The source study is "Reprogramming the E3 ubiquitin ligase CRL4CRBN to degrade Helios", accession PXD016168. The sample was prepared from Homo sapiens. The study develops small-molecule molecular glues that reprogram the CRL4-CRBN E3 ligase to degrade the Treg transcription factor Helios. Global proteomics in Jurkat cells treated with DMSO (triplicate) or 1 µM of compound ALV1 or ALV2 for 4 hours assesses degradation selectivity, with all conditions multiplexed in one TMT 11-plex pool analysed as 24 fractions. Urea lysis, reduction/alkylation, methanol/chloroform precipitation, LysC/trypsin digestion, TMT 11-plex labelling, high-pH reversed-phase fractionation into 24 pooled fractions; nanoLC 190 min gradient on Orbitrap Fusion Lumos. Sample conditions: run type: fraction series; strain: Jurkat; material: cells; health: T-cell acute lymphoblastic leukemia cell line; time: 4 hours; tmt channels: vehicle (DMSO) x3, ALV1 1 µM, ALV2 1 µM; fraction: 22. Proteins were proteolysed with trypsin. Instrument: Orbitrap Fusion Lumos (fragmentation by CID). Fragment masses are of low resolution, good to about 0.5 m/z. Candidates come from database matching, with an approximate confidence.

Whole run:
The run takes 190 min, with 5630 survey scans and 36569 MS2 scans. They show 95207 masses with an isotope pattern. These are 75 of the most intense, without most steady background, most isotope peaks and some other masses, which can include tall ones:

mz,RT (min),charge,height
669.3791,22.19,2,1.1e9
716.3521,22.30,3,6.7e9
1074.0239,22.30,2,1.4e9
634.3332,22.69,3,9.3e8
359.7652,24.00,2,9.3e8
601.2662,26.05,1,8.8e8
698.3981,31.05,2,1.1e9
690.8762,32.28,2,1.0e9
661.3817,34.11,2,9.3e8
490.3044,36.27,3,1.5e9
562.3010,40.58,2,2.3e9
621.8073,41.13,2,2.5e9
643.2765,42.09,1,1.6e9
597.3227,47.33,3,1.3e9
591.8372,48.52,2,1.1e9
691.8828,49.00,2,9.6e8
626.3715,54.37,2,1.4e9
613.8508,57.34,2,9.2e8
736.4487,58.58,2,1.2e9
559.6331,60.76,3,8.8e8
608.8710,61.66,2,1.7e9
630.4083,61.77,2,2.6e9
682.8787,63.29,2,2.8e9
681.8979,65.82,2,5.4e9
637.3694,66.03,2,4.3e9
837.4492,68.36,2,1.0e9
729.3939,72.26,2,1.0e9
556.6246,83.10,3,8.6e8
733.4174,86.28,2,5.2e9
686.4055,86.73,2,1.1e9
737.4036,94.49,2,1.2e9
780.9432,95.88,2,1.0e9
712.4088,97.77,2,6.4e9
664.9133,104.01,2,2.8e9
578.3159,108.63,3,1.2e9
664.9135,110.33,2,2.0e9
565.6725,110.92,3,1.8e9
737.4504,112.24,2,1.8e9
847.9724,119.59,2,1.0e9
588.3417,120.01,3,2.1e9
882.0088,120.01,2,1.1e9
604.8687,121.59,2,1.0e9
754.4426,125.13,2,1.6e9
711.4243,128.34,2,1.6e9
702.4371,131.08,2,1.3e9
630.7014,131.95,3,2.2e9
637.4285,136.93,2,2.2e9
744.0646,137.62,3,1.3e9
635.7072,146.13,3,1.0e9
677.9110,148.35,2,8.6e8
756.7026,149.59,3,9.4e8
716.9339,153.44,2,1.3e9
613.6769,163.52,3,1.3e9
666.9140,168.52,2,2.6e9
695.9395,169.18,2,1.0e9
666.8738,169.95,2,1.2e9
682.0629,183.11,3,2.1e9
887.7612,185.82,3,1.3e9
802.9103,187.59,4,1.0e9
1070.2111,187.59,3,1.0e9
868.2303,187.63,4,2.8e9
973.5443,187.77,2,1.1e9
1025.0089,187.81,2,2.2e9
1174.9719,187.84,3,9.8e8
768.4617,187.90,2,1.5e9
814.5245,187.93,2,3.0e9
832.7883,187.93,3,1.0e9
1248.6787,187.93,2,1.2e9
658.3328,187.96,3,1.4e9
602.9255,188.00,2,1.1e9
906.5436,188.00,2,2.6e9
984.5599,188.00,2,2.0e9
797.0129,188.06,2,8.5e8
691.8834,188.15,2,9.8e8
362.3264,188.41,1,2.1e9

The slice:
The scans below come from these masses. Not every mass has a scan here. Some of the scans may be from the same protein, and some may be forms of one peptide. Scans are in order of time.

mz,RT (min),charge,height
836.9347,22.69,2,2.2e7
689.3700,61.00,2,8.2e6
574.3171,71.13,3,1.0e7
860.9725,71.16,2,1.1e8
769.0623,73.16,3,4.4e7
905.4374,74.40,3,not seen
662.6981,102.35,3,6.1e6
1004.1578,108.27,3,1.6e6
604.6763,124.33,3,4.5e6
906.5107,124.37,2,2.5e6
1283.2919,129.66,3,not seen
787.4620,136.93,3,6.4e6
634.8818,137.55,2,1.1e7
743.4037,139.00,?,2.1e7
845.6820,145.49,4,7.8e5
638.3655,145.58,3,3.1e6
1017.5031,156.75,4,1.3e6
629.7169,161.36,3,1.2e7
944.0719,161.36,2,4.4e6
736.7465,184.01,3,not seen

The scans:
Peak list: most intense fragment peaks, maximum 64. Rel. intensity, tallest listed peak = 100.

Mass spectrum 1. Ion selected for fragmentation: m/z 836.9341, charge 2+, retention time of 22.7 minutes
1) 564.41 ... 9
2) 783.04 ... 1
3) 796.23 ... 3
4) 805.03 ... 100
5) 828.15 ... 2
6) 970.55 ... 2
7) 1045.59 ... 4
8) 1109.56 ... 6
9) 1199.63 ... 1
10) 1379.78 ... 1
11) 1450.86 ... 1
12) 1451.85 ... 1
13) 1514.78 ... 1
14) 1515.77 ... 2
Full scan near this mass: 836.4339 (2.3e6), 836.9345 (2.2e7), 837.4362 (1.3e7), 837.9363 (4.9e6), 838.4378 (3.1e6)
Fragment annotation: {"564.41": "y3", "1109.56": "b7"}
Top hit: [TMT6plex]-PM[Oxidation]TQYQDTSK[TMT6plex] - 0.85
Protein: Survival of motor neuron-related-splicing factor 30 (SMNDC1, O75940)

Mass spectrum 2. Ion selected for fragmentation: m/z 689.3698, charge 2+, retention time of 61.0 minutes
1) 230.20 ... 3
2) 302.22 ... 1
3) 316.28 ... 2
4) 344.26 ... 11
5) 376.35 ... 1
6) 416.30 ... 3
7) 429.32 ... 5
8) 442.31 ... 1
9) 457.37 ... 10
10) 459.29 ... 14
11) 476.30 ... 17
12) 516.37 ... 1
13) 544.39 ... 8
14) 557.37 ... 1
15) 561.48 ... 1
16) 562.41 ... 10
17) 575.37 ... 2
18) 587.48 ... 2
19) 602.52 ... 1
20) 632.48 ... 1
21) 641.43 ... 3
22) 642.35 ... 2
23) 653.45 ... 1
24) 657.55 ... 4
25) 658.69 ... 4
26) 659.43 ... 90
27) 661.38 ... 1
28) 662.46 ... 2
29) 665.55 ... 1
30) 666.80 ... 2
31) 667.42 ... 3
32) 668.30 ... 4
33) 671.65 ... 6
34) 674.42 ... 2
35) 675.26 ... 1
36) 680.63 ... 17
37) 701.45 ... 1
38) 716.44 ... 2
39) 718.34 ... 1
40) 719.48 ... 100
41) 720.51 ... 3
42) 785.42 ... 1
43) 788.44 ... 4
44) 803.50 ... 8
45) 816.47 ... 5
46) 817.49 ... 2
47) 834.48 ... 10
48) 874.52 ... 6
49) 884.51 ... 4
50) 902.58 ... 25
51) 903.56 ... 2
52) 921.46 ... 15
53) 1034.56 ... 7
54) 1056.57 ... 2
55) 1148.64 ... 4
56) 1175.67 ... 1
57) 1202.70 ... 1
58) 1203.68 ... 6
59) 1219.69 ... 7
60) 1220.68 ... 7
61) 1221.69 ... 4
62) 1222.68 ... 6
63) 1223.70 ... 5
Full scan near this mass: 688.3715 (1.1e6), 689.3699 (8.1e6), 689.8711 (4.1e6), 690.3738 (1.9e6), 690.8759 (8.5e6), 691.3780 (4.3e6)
Fragment annotation: {"476.30": "y4", "575.37": "y5", "662.46": "y6", "719.48": "y7", "834.48": "y8", "921.46": "y9", "1034.56": "y10", "344.26": "b1", "457.37": "b2", "544.39": "b3", "659.43": "b4", "716.44": "b5", "803.50": "b6", "902.58": "b7", "1056.57": "b9", "1203.68": "b10", "459.29": "y4-NH3", "816.47": "y8-H2O", "641.43": "b4-H2O", "884.51": "b7-H2O", "316.28": "a1", "429.32": "a2", "874.52": "a7", "680.63": "parent-H2O++", "720.51": "y7 iso1"}
Top hit: [TMT6plex]-NLSN[Deamidated]GSVPGFR - 0.99
Protein: PHD and RING finger domain-containing protein 1 (PHRF1, Q9P1Y6)

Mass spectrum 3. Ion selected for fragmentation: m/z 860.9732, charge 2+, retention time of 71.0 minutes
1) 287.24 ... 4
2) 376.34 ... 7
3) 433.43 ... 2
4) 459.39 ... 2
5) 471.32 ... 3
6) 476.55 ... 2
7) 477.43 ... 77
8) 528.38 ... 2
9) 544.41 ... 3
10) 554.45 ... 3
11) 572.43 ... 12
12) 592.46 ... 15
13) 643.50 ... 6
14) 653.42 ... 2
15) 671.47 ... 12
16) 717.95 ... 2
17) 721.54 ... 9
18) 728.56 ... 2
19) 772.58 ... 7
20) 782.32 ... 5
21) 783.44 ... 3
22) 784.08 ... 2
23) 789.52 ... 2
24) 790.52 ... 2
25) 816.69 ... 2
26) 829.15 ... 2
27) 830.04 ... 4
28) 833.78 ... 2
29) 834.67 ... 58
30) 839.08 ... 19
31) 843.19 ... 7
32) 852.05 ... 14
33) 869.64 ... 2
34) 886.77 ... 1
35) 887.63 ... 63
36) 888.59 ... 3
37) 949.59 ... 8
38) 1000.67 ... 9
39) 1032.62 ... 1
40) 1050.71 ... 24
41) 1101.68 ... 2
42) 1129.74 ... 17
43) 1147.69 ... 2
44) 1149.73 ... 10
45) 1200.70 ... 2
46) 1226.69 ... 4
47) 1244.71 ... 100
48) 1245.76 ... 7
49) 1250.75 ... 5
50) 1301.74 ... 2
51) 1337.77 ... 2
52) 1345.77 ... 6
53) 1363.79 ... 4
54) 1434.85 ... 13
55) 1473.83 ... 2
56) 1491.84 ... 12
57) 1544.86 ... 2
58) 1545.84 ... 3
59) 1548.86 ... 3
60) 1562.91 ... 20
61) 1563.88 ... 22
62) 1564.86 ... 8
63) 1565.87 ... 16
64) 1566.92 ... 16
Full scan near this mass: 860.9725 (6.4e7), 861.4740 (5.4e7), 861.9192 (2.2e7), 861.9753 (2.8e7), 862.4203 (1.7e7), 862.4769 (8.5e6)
Fragment annotation: {"376.34": "y1", "477.43": "y2", "592.46": "y3", "721.54": "y4", "834.67": "y5", "949.59": "y6", "1050.71": "y7", "1149.73": "y8", "1250.75": "y9", "1434.85": "y11", "287.24": "b1", "471.32": "b3", "572.43": "b4", "671.47": "b5", "772.58": "b6", "887.63": "b7", "1000.67": "b8", "1129.74": "b9", "1244.71": "b10", "1345.77": "b11", "1032.62": "y7-H2O", "554.45": "b4-H2O", "653.42": "b5-H2O", "1226.69": "b10-H2O", "544.41": "a4", "643.50": "a5", "1101.68": "a9", "852.05": "parent-H2O++", "888.59": "b7 iso1", "1245.76": "b10 iso1"}
Top hit: [TMT6plex]-GPSTVTDLEDTK[TMT6plex] - 0.99
Protein: AP-2 complex subunit alpha-2 (AP2A2, O94973)

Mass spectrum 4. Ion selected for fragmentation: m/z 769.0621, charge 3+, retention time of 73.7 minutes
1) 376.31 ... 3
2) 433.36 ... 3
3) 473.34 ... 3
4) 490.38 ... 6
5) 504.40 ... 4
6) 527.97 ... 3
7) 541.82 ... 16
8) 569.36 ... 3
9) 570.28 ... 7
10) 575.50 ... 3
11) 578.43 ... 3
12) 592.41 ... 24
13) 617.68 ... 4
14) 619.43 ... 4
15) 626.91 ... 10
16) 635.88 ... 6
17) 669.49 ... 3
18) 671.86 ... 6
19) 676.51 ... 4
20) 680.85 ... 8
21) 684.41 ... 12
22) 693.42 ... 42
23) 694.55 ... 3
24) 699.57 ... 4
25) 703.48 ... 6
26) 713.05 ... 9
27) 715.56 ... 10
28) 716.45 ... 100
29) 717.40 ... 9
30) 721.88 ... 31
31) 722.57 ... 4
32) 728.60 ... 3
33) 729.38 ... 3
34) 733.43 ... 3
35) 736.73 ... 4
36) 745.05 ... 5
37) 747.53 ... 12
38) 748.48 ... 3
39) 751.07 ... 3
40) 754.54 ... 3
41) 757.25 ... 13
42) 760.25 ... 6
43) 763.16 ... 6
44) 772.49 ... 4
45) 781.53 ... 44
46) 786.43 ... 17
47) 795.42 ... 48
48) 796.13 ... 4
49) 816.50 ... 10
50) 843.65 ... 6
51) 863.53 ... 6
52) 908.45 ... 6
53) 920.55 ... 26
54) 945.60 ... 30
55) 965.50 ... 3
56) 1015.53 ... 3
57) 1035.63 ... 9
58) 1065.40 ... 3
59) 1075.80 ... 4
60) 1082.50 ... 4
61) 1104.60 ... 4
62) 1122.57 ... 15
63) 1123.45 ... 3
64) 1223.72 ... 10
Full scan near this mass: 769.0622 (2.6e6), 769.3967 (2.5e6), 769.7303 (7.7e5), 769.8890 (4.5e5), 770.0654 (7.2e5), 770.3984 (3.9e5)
Fragment annotation: {"376.31": "y1", "490.38": "y2", "619.43": "y3", "716.45": "y4", "863.53": "y5", "920.55": "y6", "1035.63": "y7", "1122.57": "y8", "1223.72": "y9", "680.85": "y10++", "703.48": "b5", "816.50": "b6", "541.82": "b8++", "592.41": "b9++", "635.88": "b10++", "693.42": "b11++", "721.88": "b12++", "795.42": "b13++", "908.45": "b15++", "1104.60": "y8-H2O", "626.91": "b10-H2O++", "684.41": "b11-H2O++", "713.05": "b12-H2O++", "786.43": "b13-H2O++", "945.60": "b7 or y15++", "717.40": "y4 iso1", "1123.45": "y8 iso1"}
Top hit: [TMT6plex]-EGTSVLEHTSDGFPENK[TMT6plex] - 0.99
Protein: U3 small nucleolar RNA-associated protein 15 homolog (UTP15, Q8TED0)

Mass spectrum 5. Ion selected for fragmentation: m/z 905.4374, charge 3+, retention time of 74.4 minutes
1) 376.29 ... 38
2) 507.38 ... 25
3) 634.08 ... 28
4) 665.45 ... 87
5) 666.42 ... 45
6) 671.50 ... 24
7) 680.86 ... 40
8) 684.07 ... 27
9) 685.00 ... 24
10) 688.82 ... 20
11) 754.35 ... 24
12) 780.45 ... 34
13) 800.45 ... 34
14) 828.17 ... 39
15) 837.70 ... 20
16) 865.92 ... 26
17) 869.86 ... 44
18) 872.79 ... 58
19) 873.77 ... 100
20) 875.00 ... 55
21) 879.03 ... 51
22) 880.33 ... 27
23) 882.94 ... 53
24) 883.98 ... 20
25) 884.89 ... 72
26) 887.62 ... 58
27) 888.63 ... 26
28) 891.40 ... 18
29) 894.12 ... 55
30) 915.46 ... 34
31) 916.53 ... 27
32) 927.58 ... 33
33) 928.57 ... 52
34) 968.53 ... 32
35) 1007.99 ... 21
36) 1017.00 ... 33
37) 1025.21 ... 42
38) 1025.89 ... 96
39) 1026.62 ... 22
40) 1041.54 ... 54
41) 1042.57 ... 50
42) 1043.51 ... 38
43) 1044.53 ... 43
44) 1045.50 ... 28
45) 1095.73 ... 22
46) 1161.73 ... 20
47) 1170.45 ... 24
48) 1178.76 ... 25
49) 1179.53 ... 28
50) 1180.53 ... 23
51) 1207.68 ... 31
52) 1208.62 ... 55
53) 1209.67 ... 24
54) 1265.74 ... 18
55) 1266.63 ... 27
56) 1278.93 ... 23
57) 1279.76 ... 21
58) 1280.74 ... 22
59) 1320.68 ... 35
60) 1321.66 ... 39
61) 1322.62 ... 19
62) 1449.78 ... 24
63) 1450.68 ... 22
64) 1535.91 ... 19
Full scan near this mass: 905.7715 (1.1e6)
Fragment annotation: {"376.29": "y1", "507.38": "y2", "665.45": "y4", "780.45": "y5", "927.58": "y6", "1041.54": "y7", "1265.74": "y9", "754.35": "y11++", "671.50": "b4", "800.45": "b5", "915.46": "b6", "1044.53": "b7", "1207.68": "b8", "1320.68": "b9", "894.12": "b13++", "1025.21": "b15++", "688.82": "y10-NH3++ or y10-H2O++", "1178.76": "y18++ or y8", "666.42": "y4 iso1", "1045.50": "b7 iso1"}
Top hit: [TMT6plex]-QNAQEDEYIQSHNFDSAMK[TMT6plex] picked at isotope +1 - 0.95
Protein: Ral GTPase-activating protein subunit alpha-2 (RALGAPA2, Q2PPJ7)

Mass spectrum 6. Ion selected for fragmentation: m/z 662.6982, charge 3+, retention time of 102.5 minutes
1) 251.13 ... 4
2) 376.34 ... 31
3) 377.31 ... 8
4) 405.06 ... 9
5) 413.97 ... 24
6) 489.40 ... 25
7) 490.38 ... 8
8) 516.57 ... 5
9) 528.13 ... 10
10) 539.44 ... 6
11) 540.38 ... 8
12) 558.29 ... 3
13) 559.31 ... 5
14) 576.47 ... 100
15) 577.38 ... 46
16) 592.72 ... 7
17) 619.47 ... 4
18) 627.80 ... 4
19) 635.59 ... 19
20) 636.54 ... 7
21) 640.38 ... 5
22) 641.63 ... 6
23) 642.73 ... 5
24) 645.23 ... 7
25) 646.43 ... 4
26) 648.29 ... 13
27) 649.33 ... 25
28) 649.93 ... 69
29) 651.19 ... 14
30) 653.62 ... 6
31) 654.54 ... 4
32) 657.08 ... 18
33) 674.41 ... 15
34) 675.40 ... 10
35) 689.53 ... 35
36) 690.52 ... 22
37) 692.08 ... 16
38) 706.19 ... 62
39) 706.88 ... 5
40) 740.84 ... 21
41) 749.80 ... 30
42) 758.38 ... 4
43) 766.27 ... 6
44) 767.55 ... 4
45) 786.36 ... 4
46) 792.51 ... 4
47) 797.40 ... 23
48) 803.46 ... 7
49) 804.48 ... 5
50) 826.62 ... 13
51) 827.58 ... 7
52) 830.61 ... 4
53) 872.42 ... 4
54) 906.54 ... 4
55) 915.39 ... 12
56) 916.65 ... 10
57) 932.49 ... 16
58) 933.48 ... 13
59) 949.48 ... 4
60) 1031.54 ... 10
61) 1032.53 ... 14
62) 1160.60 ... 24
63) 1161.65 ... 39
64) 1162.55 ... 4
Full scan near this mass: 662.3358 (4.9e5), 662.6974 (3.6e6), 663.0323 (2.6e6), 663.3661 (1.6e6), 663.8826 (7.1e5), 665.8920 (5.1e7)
Fragment annotation: {"376.34": "y1", "489.40": "y2", "576.47": "y3", "689.53": "y4", "826.62": "y5", "413.97": "y5++", "528.13": "y7++", "559.31": "b3", "674.41": "b4", "803.46": "b5", "932.49": "b6", "1031.54": "b7", "1160.60": "b8", "649.33": "b9++", "706.19": "b10++", "749.80": "b11++", "640.38": "b9-H2O++", "377.31": "y1 iso1", "490.38": "y2 iso1", "577.38": "y3 iso1", "827.58": "y5 iso1"}
Top hit: [TMT6plex]-ELSDEEVEHLSLK[TMT6plex] - 0.99
Protein: S phase cyclin A-associated protein in the endoplasmic reticulum (SCAPER, Q9BY12)

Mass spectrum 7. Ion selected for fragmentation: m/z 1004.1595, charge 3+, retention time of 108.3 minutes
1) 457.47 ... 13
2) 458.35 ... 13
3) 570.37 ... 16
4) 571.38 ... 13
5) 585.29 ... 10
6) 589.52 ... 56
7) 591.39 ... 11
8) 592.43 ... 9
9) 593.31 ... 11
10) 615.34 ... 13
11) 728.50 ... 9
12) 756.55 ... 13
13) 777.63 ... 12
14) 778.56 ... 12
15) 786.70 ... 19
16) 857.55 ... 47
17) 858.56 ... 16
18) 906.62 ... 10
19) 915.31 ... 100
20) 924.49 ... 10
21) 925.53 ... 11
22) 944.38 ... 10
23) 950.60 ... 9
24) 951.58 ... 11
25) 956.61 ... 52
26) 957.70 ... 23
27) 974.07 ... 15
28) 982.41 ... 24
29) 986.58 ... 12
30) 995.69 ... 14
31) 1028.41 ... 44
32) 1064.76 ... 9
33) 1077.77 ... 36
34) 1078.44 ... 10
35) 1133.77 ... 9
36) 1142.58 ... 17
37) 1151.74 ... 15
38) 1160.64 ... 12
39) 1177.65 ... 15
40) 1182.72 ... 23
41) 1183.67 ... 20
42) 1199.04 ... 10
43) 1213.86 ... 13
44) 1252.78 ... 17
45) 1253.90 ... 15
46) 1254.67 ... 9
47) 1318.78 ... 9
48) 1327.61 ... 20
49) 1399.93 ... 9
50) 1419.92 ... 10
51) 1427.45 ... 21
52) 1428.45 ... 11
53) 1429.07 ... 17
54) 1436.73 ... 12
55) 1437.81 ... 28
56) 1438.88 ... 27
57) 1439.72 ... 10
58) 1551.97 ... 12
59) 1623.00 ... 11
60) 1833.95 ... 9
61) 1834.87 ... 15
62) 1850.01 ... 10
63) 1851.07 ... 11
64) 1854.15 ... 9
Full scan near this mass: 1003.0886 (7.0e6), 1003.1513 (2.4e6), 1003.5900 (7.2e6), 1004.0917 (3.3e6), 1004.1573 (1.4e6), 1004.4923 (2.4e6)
Fragment annotation: {"585.29": "y4", "924.49": "y7", "1177.65": "y9", "589.52": "y9++", "786.70": "y13++", "915.31": "y15++", "1028.41": "y17++", "1077.77": "y18++", "1199.04": "y20++", "1327.61": "y22++", "615.34": "b3", "728.50": "b4", "857.55": "b5", "956.61": "b6", "1182.72": "b8", "1833.95": "b14", "1213.86": "b19++", "1160.64": "y9-NH3", "777.63": "y13-H2O++", "858.56": "b5 iso1", "957.70": "b6 iso1", "1183.67": "b8 iso1"}
Top hit: [TMT6plex]-QEQLEVPEPC[Carbamidomethyl]PPAEPRPLESYC[Carbamidomethyl]R - 0.90
Protein: Tastin (TROAP, Q12815)

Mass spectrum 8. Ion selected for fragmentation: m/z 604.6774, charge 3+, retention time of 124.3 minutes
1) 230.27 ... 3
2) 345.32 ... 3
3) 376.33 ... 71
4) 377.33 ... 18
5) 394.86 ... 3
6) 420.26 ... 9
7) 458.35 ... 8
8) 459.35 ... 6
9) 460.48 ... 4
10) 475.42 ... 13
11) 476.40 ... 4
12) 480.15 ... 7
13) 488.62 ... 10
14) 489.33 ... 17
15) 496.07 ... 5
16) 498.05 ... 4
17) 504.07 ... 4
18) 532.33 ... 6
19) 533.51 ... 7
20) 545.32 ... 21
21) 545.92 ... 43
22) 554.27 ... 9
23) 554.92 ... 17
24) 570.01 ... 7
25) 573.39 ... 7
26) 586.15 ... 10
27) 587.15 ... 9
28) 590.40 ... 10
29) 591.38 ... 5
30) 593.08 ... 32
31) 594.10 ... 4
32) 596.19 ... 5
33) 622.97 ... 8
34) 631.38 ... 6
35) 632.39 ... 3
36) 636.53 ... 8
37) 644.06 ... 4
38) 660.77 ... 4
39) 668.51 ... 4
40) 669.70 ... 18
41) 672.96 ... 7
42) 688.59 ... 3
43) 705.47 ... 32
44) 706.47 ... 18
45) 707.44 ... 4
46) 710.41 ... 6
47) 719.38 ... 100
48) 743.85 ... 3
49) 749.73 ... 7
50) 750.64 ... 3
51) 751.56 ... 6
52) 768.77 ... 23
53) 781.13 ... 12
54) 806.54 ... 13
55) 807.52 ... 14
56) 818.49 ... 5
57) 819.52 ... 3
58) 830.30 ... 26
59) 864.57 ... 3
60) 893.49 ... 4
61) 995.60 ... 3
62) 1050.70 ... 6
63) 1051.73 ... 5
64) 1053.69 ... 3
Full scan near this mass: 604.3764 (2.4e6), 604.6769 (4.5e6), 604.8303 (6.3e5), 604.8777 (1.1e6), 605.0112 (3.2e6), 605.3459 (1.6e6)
Fragment annotation: {"376.33": "y1", "475.42": "y2", "590.40": "y3", "705.47": "y4", "818.49": "y5", "504.07": "y7++", "806.54": "b5", "893.49": "b6", "554.27": "b8++", "669.70": "b10++", "719.38": "b11++", "458.35": "y2-NH3", "573.39": "y3-NH3", "377.33": "y1 iso1", "476.40": "y2 iso1", "591.38": "y3 iso1", "706.47": "y4 iso1", "819.52": "y5 iso1"}
Top hit: [TMT6plex]-TQFTVSTLDDVK[TMT6plex] - 0.99
Protein: S phase cyclin A-associated protein in the endoplasmic reticulum (SCAPER, Q9BY12)

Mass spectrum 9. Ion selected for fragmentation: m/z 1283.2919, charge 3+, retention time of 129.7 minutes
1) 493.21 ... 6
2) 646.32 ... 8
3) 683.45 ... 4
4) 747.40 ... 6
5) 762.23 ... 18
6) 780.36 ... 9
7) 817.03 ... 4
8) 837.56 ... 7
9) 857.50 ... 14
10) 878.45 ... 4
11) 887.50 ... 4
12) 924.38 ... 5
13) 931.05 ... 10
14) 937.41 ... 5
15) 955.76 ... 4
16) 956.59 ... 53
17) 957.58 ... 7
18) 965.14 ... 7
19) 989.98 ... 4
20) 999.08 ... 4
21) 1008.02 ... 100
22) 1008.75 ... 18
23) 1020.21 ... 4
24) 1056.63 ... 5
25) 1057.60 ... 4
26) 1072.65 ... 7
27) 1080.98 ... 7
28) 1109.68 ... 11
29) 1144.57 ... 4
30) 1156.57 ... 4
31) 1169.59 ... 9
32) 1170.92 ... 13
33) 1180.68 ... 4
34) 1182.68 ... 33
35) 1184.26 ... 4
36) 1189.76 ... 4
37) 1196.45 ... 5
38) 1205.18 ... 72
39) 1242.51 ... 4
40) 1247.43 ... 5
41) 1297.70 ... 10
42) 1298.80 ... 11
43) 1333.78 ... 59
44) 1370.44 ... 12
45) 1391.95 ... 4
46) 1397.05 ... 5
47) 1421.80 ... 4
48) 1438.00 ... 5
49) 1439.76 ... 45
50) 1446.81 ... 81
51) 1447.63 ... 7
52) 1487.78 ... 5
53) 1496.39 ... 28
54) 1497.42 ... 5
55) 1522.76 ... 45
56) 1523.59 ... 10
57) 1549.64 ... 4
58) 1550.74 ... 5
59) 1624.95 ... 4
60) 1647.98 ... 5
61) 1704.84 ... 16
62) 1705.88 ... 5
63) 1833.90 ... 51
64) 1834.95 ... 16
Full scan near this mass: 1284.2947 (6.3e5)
Fragment annotation: {"683.45": "y6", "780.36": "y7", "837.56": "y8", "924.38": "y9", "1109.68": "y11", "1522.76": "y15", "762.23": "y15++", "931.05": "y18++", "1008.02": "y20++", "1072.65": "y21++", "1156.57": "y23++", "1205.18": "y24++", "1333.78": "y26++", "1446.81": "y28++", "1496.39": "y29++", "857.50": "b5", "956.59": "b6", "1182.68": "b8", "1439.76": "b10", "1704.84": "b13", "1833.90": "b14", "1370.44": "b23++", "999.08": "y20-H2O++", "1421.80": "b10-H2O", "957.58": "b6 iso1", "1523.59": "y15 iso1", "1705.88": "b13 iso1", "1834.95": "b14 iso1"}
Top hit: [TMT6plex]-QEQLEVPEPC[Carbamidomethyl]PPAEPGPLQPSTQGQSGPPGPC[Carbamidomethyl]PR - 0.90
Protein: Tastin (TROAP, Q12815)

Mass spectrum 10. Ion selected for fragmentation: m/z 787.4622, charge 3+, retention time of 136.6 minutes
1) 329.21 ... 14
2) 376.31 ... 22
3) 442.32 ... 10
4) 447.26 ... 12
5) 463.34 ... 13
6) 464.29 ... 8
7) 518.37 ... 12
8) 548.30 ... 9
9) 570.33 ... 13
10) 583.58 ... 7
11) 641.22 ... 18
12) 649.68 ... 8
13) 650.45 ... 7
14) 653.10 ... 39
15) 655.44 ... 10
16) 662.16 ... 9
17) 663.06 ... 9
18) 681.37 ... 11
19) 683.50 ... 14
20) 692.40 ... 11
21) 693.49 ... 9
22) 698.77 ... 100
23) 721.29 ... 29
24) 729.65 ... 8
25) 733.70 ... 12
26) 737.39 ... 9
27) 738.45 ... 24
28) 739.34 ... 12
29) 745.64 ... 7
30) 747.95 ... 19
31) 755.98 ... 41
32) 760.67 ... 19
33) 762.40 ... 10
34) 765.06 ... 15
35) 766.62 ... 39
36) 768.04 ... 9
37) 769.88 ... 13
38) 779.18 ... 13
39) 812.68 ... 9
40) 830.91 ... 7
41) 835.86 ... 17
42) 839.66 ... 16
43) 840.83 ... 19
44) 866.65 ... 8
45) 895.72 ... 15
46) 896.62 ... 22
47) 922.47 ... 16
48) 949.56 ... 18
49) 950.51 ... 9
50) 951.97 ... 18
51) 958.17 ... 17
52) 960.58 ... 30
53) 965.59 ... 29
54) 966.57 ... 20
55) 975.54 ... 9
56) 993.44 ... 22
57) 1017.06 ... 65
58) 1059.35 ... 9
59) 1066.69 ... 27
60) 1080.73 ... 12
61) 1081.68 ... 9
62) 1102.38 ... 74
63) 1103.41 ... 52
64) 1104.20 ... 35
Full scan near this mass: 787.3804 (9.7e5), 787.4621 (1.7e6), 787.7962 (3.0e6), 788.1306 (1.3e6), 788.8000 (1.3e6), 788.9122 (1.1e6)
Fragment annotation: {"376.31": "y1", "447.26": "y2", "518.37": "y3", "681.37": "y4", "738.45": "y5", "866.65": "y6", "965.59": "y7", "1080.73": "y8", "733.70": "y11++", "839.66": "y13++", "1017.06": "y16++", "329.21": "b1", "442.32": "b2", "570.33": "b3", "683.50": "b4", "895.72": "b6", "583.58": "b8++", "641.22": "b9++", "698.77": "b10++", "747.95": "b11++", "840.83": "b13++", "993.44": "b16++", "739.34": "y5 iso1", "966.57": "y7 iso1", "1081.68": "y8 iso1"}
Top hit: [TMT6plex]-VIQIVINRDDVQGYAAK[TMT6plex] - 0.99
Protein: AP-2 complex subunit alpha-2 (AP2A2, O94973)

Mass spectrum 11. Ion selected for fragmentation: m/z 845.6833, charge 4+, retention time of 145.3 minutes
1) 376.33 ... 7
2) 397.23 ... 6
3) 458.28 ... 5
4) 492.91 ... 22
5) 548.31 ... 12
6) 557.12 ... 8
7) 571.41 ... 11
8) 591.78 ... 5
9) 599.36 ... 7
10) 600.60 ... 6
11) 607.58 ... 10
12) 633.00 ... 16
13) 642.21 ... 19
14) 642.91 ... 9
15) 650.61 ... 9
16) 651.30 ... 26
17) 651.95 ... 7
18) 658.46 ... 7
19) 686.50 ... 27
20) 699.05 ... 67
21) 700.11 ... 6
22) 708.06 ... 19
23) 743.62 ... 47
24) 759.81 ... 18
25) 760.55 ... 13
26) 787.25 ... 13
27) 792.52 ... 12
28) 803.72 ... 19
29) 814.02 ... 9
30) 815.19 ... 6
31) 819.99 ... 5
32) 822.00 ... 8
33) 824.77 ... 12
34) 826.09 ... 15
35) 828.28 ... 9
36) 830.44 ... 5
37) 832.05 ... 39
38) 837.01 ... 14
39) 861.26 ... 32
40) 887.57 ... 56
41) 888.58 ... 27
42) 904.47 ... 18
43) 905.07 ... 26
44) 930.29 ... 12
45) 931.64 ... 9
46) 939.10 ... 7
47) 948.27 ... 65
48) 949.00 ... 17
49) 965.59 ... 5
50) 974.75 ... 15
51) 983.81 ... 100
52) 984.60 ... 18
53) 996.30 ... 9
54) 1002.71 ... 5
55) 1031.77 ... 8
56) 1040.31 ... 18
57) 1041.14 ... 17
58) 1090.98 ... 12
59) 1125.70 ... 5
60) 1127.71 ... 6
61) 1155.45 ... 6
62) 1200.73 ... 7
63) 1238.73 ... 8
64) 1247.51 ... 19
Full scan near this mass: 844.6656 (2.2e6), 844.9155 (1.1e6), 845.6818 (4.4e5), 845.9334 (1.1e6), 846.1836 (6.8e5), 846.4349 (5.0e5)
Fragment annotation: {"376.33": "y1", "557.12": "y7++", "607.58": "y8++", "686.50": "y10++", "803.72": "y12++", "861.26": "y13++", "904.47": "y14++", "948.27": "y15++", "983.81": "y16++", "1040.31": "y17++", "1090.98": "y18++", "832.05": "y21+++", "458.28": "b2", "571.41": "b3", "658.46": "b4", "1200.73": "b9", "743.62": "b12++", "787.25": "b13++", "830.44": "b14++", "931.64": "b16++", "939.10": "y15-H2O++", "996.30": "b17-H2O++", "1125.70": "b20-H2O++", "492.91": "y6++ or b7++", "887.57": "y5 or b6", "984.60": "y6 or b7", "1247.51": "y21++ or b22++"}
Top hit: [TMT6plex]-DLLSTQPSETLASSDSFASTQPTHSWK[TMT6plex] - 0.99
Protein: Survival of motor neuron-related-splicing factor 30 (SMNDC1, O75940)

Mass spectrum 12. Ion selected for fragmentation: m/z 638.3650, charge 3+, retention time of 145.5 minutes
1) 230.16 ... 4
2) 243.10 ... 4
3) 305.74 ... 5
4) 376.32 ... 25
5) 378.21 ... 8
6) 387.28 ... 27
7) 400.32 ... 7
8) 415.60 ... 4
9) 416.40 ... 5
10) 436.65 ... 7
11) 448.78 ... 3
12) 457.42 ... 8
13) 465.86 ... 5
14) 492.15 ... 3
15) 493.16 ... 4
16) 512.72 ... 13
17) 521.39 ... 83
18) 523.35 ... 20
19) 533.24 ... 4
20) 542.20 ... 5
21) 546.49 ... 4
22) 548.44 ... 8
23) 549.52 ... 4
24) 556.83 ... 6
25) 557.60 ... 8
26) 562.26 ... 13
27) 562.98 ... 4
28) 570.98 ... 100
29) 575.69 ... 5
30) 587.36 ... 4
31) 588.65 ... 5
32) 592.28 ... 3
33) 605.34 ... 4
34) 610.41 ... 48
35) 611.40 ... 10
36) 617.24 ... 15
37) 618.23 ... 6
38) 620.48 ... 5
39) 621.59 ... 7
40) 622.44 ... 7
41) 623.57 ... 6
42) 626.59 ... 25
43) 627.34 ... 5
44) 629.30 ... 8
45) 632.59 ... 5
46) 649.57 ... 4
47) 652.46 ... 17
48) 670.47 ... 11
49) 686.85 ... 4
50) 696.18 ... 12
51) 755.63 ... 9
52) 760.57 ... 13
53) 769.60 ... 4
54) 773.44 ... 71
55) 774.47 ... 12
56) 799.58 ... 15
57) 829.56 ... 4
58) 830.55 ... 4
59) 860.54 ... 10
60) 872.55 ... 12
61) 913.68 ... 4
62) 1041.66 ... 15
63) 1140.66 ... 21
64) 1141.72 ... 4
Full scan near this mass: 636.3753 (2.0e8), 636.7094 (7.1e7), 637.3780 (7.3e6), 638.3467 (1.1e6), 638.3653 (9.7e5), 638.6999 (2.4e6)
Fragment annotation: {"376.32": "y1", "523.35": "y2", "610.41": "y3", "305.74": "y3++", "773.44": "y4", "387.28": "y4++", "872.55": "y5", "622.44": "y8++", "670.47": "b4", "799.58": "b5", "913.68": "b6", "457.42": "b6++", "1041.66": "b7", "521.39": "b7++", "1140.66": "b8", "570.98": "b8++", "696.18": "b10++", "769.60": "b11++", "592.28": "y3-H2O", "760.57": "b11-H2O++", "652.46": "b4-H2O or b9++", "611.40": "y3 iso1", "774.47": "y4 iso1", "1141.72": "b8 iso1"}
Top hit: [TMT6plex]-ILTLENQVYSM[Oxidation]K[TMT6plex] - 0.99
Protein: Golgin subfamily A member 4 (GOLGA4, Q13439)

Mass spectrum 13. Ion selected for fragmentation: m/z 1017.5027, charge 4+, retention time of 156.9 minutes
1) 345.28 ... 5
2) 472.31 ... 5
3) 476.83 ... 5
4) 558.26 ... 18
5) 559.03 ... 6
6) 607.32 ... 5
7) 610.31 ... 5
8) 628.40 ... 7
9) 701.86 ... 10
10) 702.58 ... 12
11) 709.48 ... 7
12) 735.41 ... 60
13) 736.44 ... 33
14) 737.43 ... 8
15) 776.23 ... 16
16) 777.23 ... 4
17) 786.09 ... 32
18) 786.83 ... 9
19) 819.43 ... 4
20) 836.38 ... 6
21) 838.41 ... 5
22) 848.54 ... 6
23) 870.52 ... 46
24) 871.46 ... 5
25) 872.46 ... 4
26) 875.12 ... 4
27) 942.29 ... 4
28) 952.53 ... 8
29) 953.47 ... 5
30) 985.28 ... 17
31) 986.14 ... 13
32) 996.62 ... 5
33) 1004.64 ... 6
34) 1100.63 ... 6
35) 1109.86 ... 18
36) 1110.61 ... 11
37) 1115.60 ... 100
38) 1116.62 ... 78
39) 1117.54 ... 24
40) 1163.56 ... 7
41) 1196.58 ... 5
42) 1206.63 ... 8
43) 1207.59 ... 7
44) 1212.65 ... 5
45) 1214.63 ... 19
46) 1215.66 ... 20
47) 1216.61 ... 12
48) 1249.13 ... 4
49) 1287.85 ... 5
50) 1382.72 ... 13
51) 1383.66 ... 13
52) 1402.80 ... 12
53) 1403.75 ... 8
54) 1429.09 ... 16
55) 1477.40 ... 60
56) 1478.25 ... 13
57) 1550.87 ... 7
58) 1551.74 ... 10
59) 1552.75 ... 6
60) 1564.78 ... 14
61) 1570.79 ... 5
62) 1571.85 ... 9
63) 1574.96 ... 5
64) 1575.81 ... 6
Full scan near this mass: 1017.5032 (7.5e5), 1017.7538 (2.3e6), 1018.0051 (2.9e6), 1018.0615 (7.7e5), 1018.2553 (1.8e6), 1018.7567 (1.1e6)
Fragment annotation: {"735.41": "y6", "848.54": "y7", "1206.63": "y11", "1402.80": "y13", "701.86": "y13++", "1570.79": "y15", "786.09": "y15++", "345.28": "b1", "610.31": "b4", "709.48": "b5", "838.41": "b6", "952.53": "b7", "1115.60": "b8", "1212.65": "b9", "1574.96": "b13", "1100.63": "b20++", "1249.13": "b23++", "736.44": "y6 iso1", "953.47": "b7 iso1", "1116.62": "b8 iso1", "1403.75": "y13 iso1", "1575.81": "b13 iso1"}
Top hit: [TMT6plex]-DPPAVENYPPPPAPAPTDGSEPAPAPVADGDIPSQFTR - 0.90
Protein: Protein Smaug homolog 2 (SAMD4B, Q5PRF9)

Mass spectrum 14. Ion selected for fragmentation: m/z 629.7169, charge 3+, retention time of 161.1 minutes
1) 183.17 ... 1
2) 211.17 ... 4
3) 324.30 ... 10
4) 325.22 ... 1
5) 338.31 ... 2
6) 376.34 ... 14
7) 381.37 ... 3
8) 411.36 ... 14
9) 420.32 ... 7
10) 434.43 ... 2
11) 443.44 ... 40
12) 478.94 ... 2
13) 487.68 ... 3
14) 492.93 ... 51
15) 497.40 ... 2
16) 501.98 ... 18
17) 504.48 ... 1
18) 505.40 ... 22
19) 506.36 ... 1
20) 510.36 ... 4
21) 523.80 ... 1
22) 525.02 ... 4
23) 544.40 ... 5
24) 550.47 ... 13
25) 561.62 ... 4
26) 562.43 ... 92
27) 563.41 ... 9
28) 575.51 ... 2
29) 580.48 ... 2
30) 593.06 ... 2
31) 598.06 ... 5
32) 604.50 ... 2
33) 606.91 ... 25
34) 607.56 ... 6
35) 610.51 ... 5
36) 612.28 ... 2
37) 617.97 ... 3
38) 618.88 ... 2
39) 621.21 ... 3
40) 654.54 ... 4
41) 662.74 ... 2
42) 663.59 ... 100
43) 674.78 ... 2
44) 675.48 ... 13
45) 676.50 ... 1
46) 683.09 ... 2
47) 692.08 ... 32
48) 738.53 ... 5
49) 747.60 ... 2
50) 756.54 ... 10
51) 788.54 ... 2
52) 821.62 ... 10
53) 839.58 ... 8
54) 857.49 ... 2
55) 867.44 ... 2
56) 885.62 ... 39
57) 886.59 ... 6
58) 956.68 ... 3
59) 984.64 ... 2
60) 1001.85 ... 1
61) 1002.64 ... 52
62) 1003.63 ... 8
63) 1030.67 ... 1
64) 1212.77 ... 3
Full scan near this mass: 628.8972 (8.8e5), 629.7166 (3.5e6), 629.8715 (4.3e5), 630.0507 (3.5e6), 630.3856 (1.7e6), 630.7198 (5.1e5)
Fragment annotation: {"376.34": "y1", "505.40": "y2", "562.43": "y3", "675.48": "y4", "788.54": "y5", "885.62": "y6", "443.44": "y6++", "525.02": "y7++", "497.40": "b3", "610.51": "b4", "738.53": "b5", "839.58": "b6", "420.32": "b6++", "1002.64": "b7", "501.98": "b7++", "550.47": "b8++", "1212.77": "b9", "606.91": "b9++", "663.59": "b10++", "692.08": "b11++", "756.54": "b12++", "544.40": "y3-H2O", "434.43": "y6-H2O++", "821.62": "b6-H2O", "411.36": "b6-H2O++", "984.64": "b7-H2O", "492.93": "b7-H2O++", "598.06": "b9-H2O++", "654.54": "b10-H2O++", "506.36": "y2 iso1", "563.41": "y3 iso1", "676.50": "y4 iso1", "886.59": "y6 iso1", "1003.63": "b7 iso1"}
Top hit: [TMT6plex]-PVAIQTYPILGEK[TMT6plex] - 0.99
Protein: U3 small nucleolar RNA-associated protein 15 homolog (UTP15, Q8TED0)

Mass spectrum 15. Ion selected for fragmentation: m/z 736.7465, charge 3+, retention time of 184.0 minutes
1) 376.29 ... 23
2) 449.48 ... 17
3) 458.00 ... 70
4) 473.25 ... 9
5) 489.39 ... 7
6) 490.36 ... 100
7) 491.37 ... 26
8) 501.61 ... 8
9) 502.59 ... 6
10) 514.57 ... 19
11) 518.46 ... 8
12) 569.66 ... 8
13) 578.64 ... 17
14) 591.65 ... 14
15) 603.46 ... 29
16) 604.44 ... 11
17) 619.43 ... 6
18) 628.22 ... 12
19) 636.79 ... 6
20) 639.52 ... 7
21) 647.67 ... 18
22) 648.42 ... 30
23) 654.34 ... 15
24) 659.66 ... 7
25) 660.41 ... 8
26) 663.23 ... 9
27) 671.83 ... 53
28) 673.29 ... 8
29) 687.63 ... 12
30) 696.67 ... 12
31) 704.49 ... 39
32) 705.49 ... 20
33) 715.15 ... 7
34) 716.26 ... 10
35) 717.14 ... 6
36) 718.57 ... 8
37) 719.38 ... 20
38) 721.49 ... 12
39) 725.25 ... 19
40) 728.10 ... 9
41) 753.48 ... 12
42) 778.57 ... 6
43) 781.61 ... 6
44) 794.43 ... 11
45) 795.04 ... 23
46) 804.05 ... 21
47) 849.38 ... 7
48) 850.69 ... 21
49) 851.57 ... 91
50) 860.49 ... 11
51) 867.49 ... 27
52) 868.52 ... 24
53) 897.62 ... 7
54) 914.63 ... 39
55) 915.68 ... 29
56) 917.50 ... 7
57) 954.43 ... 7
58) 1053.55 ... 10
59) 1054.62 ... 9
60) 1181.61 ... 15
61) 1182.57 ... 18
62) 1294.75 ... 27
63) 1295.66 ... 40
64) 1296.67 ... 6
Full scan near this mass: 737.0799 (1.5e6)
Fragment annotation: {"376.29": "y1", "490.36": "y2", "603.46": "y3", "704.49": "y4", "914.63": "y6", "458.00": "y6++", "514.57": "y7++", "578.64": "y8++", "628.22": "y9++", "671.83": "y10++", "654.34": "b6", "867.49": "b8", "954.43": "b9", "1053.55": "b10", "1181.61": "b11", "591.65": "b11++", "1294.75": "b12", "696.67": "b13++", "897.62": "y6-NH3", "849.38": "b8-H2O", "518.46": "b10-H2O++", "687.63": "b13-H2O++", "794.43": "b15-H2O++", "491.37": "y2 iso1", "604.44": "y3 iso1", "705.49": "y4 iso1"}
Top hit: YGGTFQNVSVQLPITLNK[TMT6plex] - 0.99
Protein: AP-2 complex subunit alpha-2 (AP2A2, O94973)

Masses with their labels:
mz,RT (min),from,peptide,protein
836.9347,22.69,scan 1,[TMT6plex]-PM[Oxidation]TQYQDTSK[TMT6plex],SMNDC1
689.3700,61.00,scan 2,[TMT6plex]-NLSN[Deamidated]GSVPGFR,PHRF1
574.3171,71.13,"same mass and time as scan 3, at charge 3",[TMT6plex]-GPSTVTDLEDTK[TMT6plex],AP2A2
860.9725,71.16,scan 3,[TMT6plex]-GPSTVTDLEDTK[TMT6plex],AP2A2
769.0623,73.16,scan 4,[TMT6plex]-EGTSVLEHTSDGFPENK[TMT6plex],UTP15
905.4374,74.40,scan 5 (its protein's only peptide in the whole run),[TMT6plex]-QNAQEDEYIQSHNFDSAMK[TMT6plex] picked at isotope +1,RALGAPA2 (rests on one peptide)
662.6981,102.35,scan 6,[TMT6plex]-ELSDEEVEHLSLK[TMT6plex],SCAPER
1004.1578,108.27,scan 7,[TMT6plex]-QEQLEVPEPC[Carbamidomethyl]PPAEPRPLESYC[Carbamidomethyl]R,TROAP
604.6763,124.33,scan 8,[TMT6plex]-TQFTVSTLDDVK[TMT6plex],SCAPER
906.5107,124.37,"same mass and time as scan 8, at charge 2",[TMT6plex]-TQFTVSTLDDVK[TMT6plex],SCAPER
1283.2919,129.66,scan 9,[TMT6plex]-QEQLEVPEPC[Carbamidomethyl]PPAEPGPLQPSTQGQSGPPGPC[Carbamidomethyl]PR,TROAP
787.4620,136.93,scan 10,[TMT6plex]-VIQIVINRDDVQGYAAK[TMT6plex],AP2A2
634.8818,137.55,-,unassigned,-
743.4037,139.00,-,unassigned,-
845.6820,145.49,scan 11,[TMT6plex]-DLLSTQPSETLASSDSFASTQPTHSWK[TMT6plex],SMNDC1
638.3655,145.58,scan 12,[TMT6plex]-ILTLENQVYSM[Oxidation]K[TMT6plex],GOLGA4
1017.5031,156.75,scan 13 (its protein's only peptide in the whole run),[TMT6plex]-DPPAVENYPPPPAPAPTDGSEPAPAPVADGDIPSQFTR,SAMD4B (rests on one peptide)
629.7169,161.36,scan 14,[TMT6plex]-PVAIQTYPILGEK[TMT6plex],UTP15
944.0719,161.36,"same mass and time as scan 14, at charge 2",[TMT6plex]-PVAIQTYPILGEK[TMT6plex],UTP15
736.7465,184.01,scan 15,YGGTFQNVSVQLPITLNK[TMT6plex],AP2A2

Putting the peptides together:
- Scans 1 and 11: 2 peptides of Survival of motor neuron-related-splicing factor 30 (SMNDC1, O75940). These scans cover residues 48-74 and 220-229 of its 238 residues.
- Scans 3, 10 and 15: 3 peptides of AP-2 complex subunit alpha-2 (AP2A2, O94973). These scans cover residues 464-480, 620-631 and 808-825 of its 939 residues.
- Scans 4 and 14: 2 peptides of U3 small nucleolar RNA-associated protein 15 homolog (UTP15, Q8TED0). These scans cover residues 6-18 and 498-514 of its 518 residues.
- Scans 6 and 8: 2 peptides of S phase cyclin A-associated protein in the endoplasmic reticulum (SCAPER, Q9BY12). These scans cover residues 344-355 and 830-842 of its 1400 residues.
- Scans 7 and 9: 2 peptides of Tastin (TROAP, Q12815). These scans cover residues 572-594 and 605-638 of its 778 residues.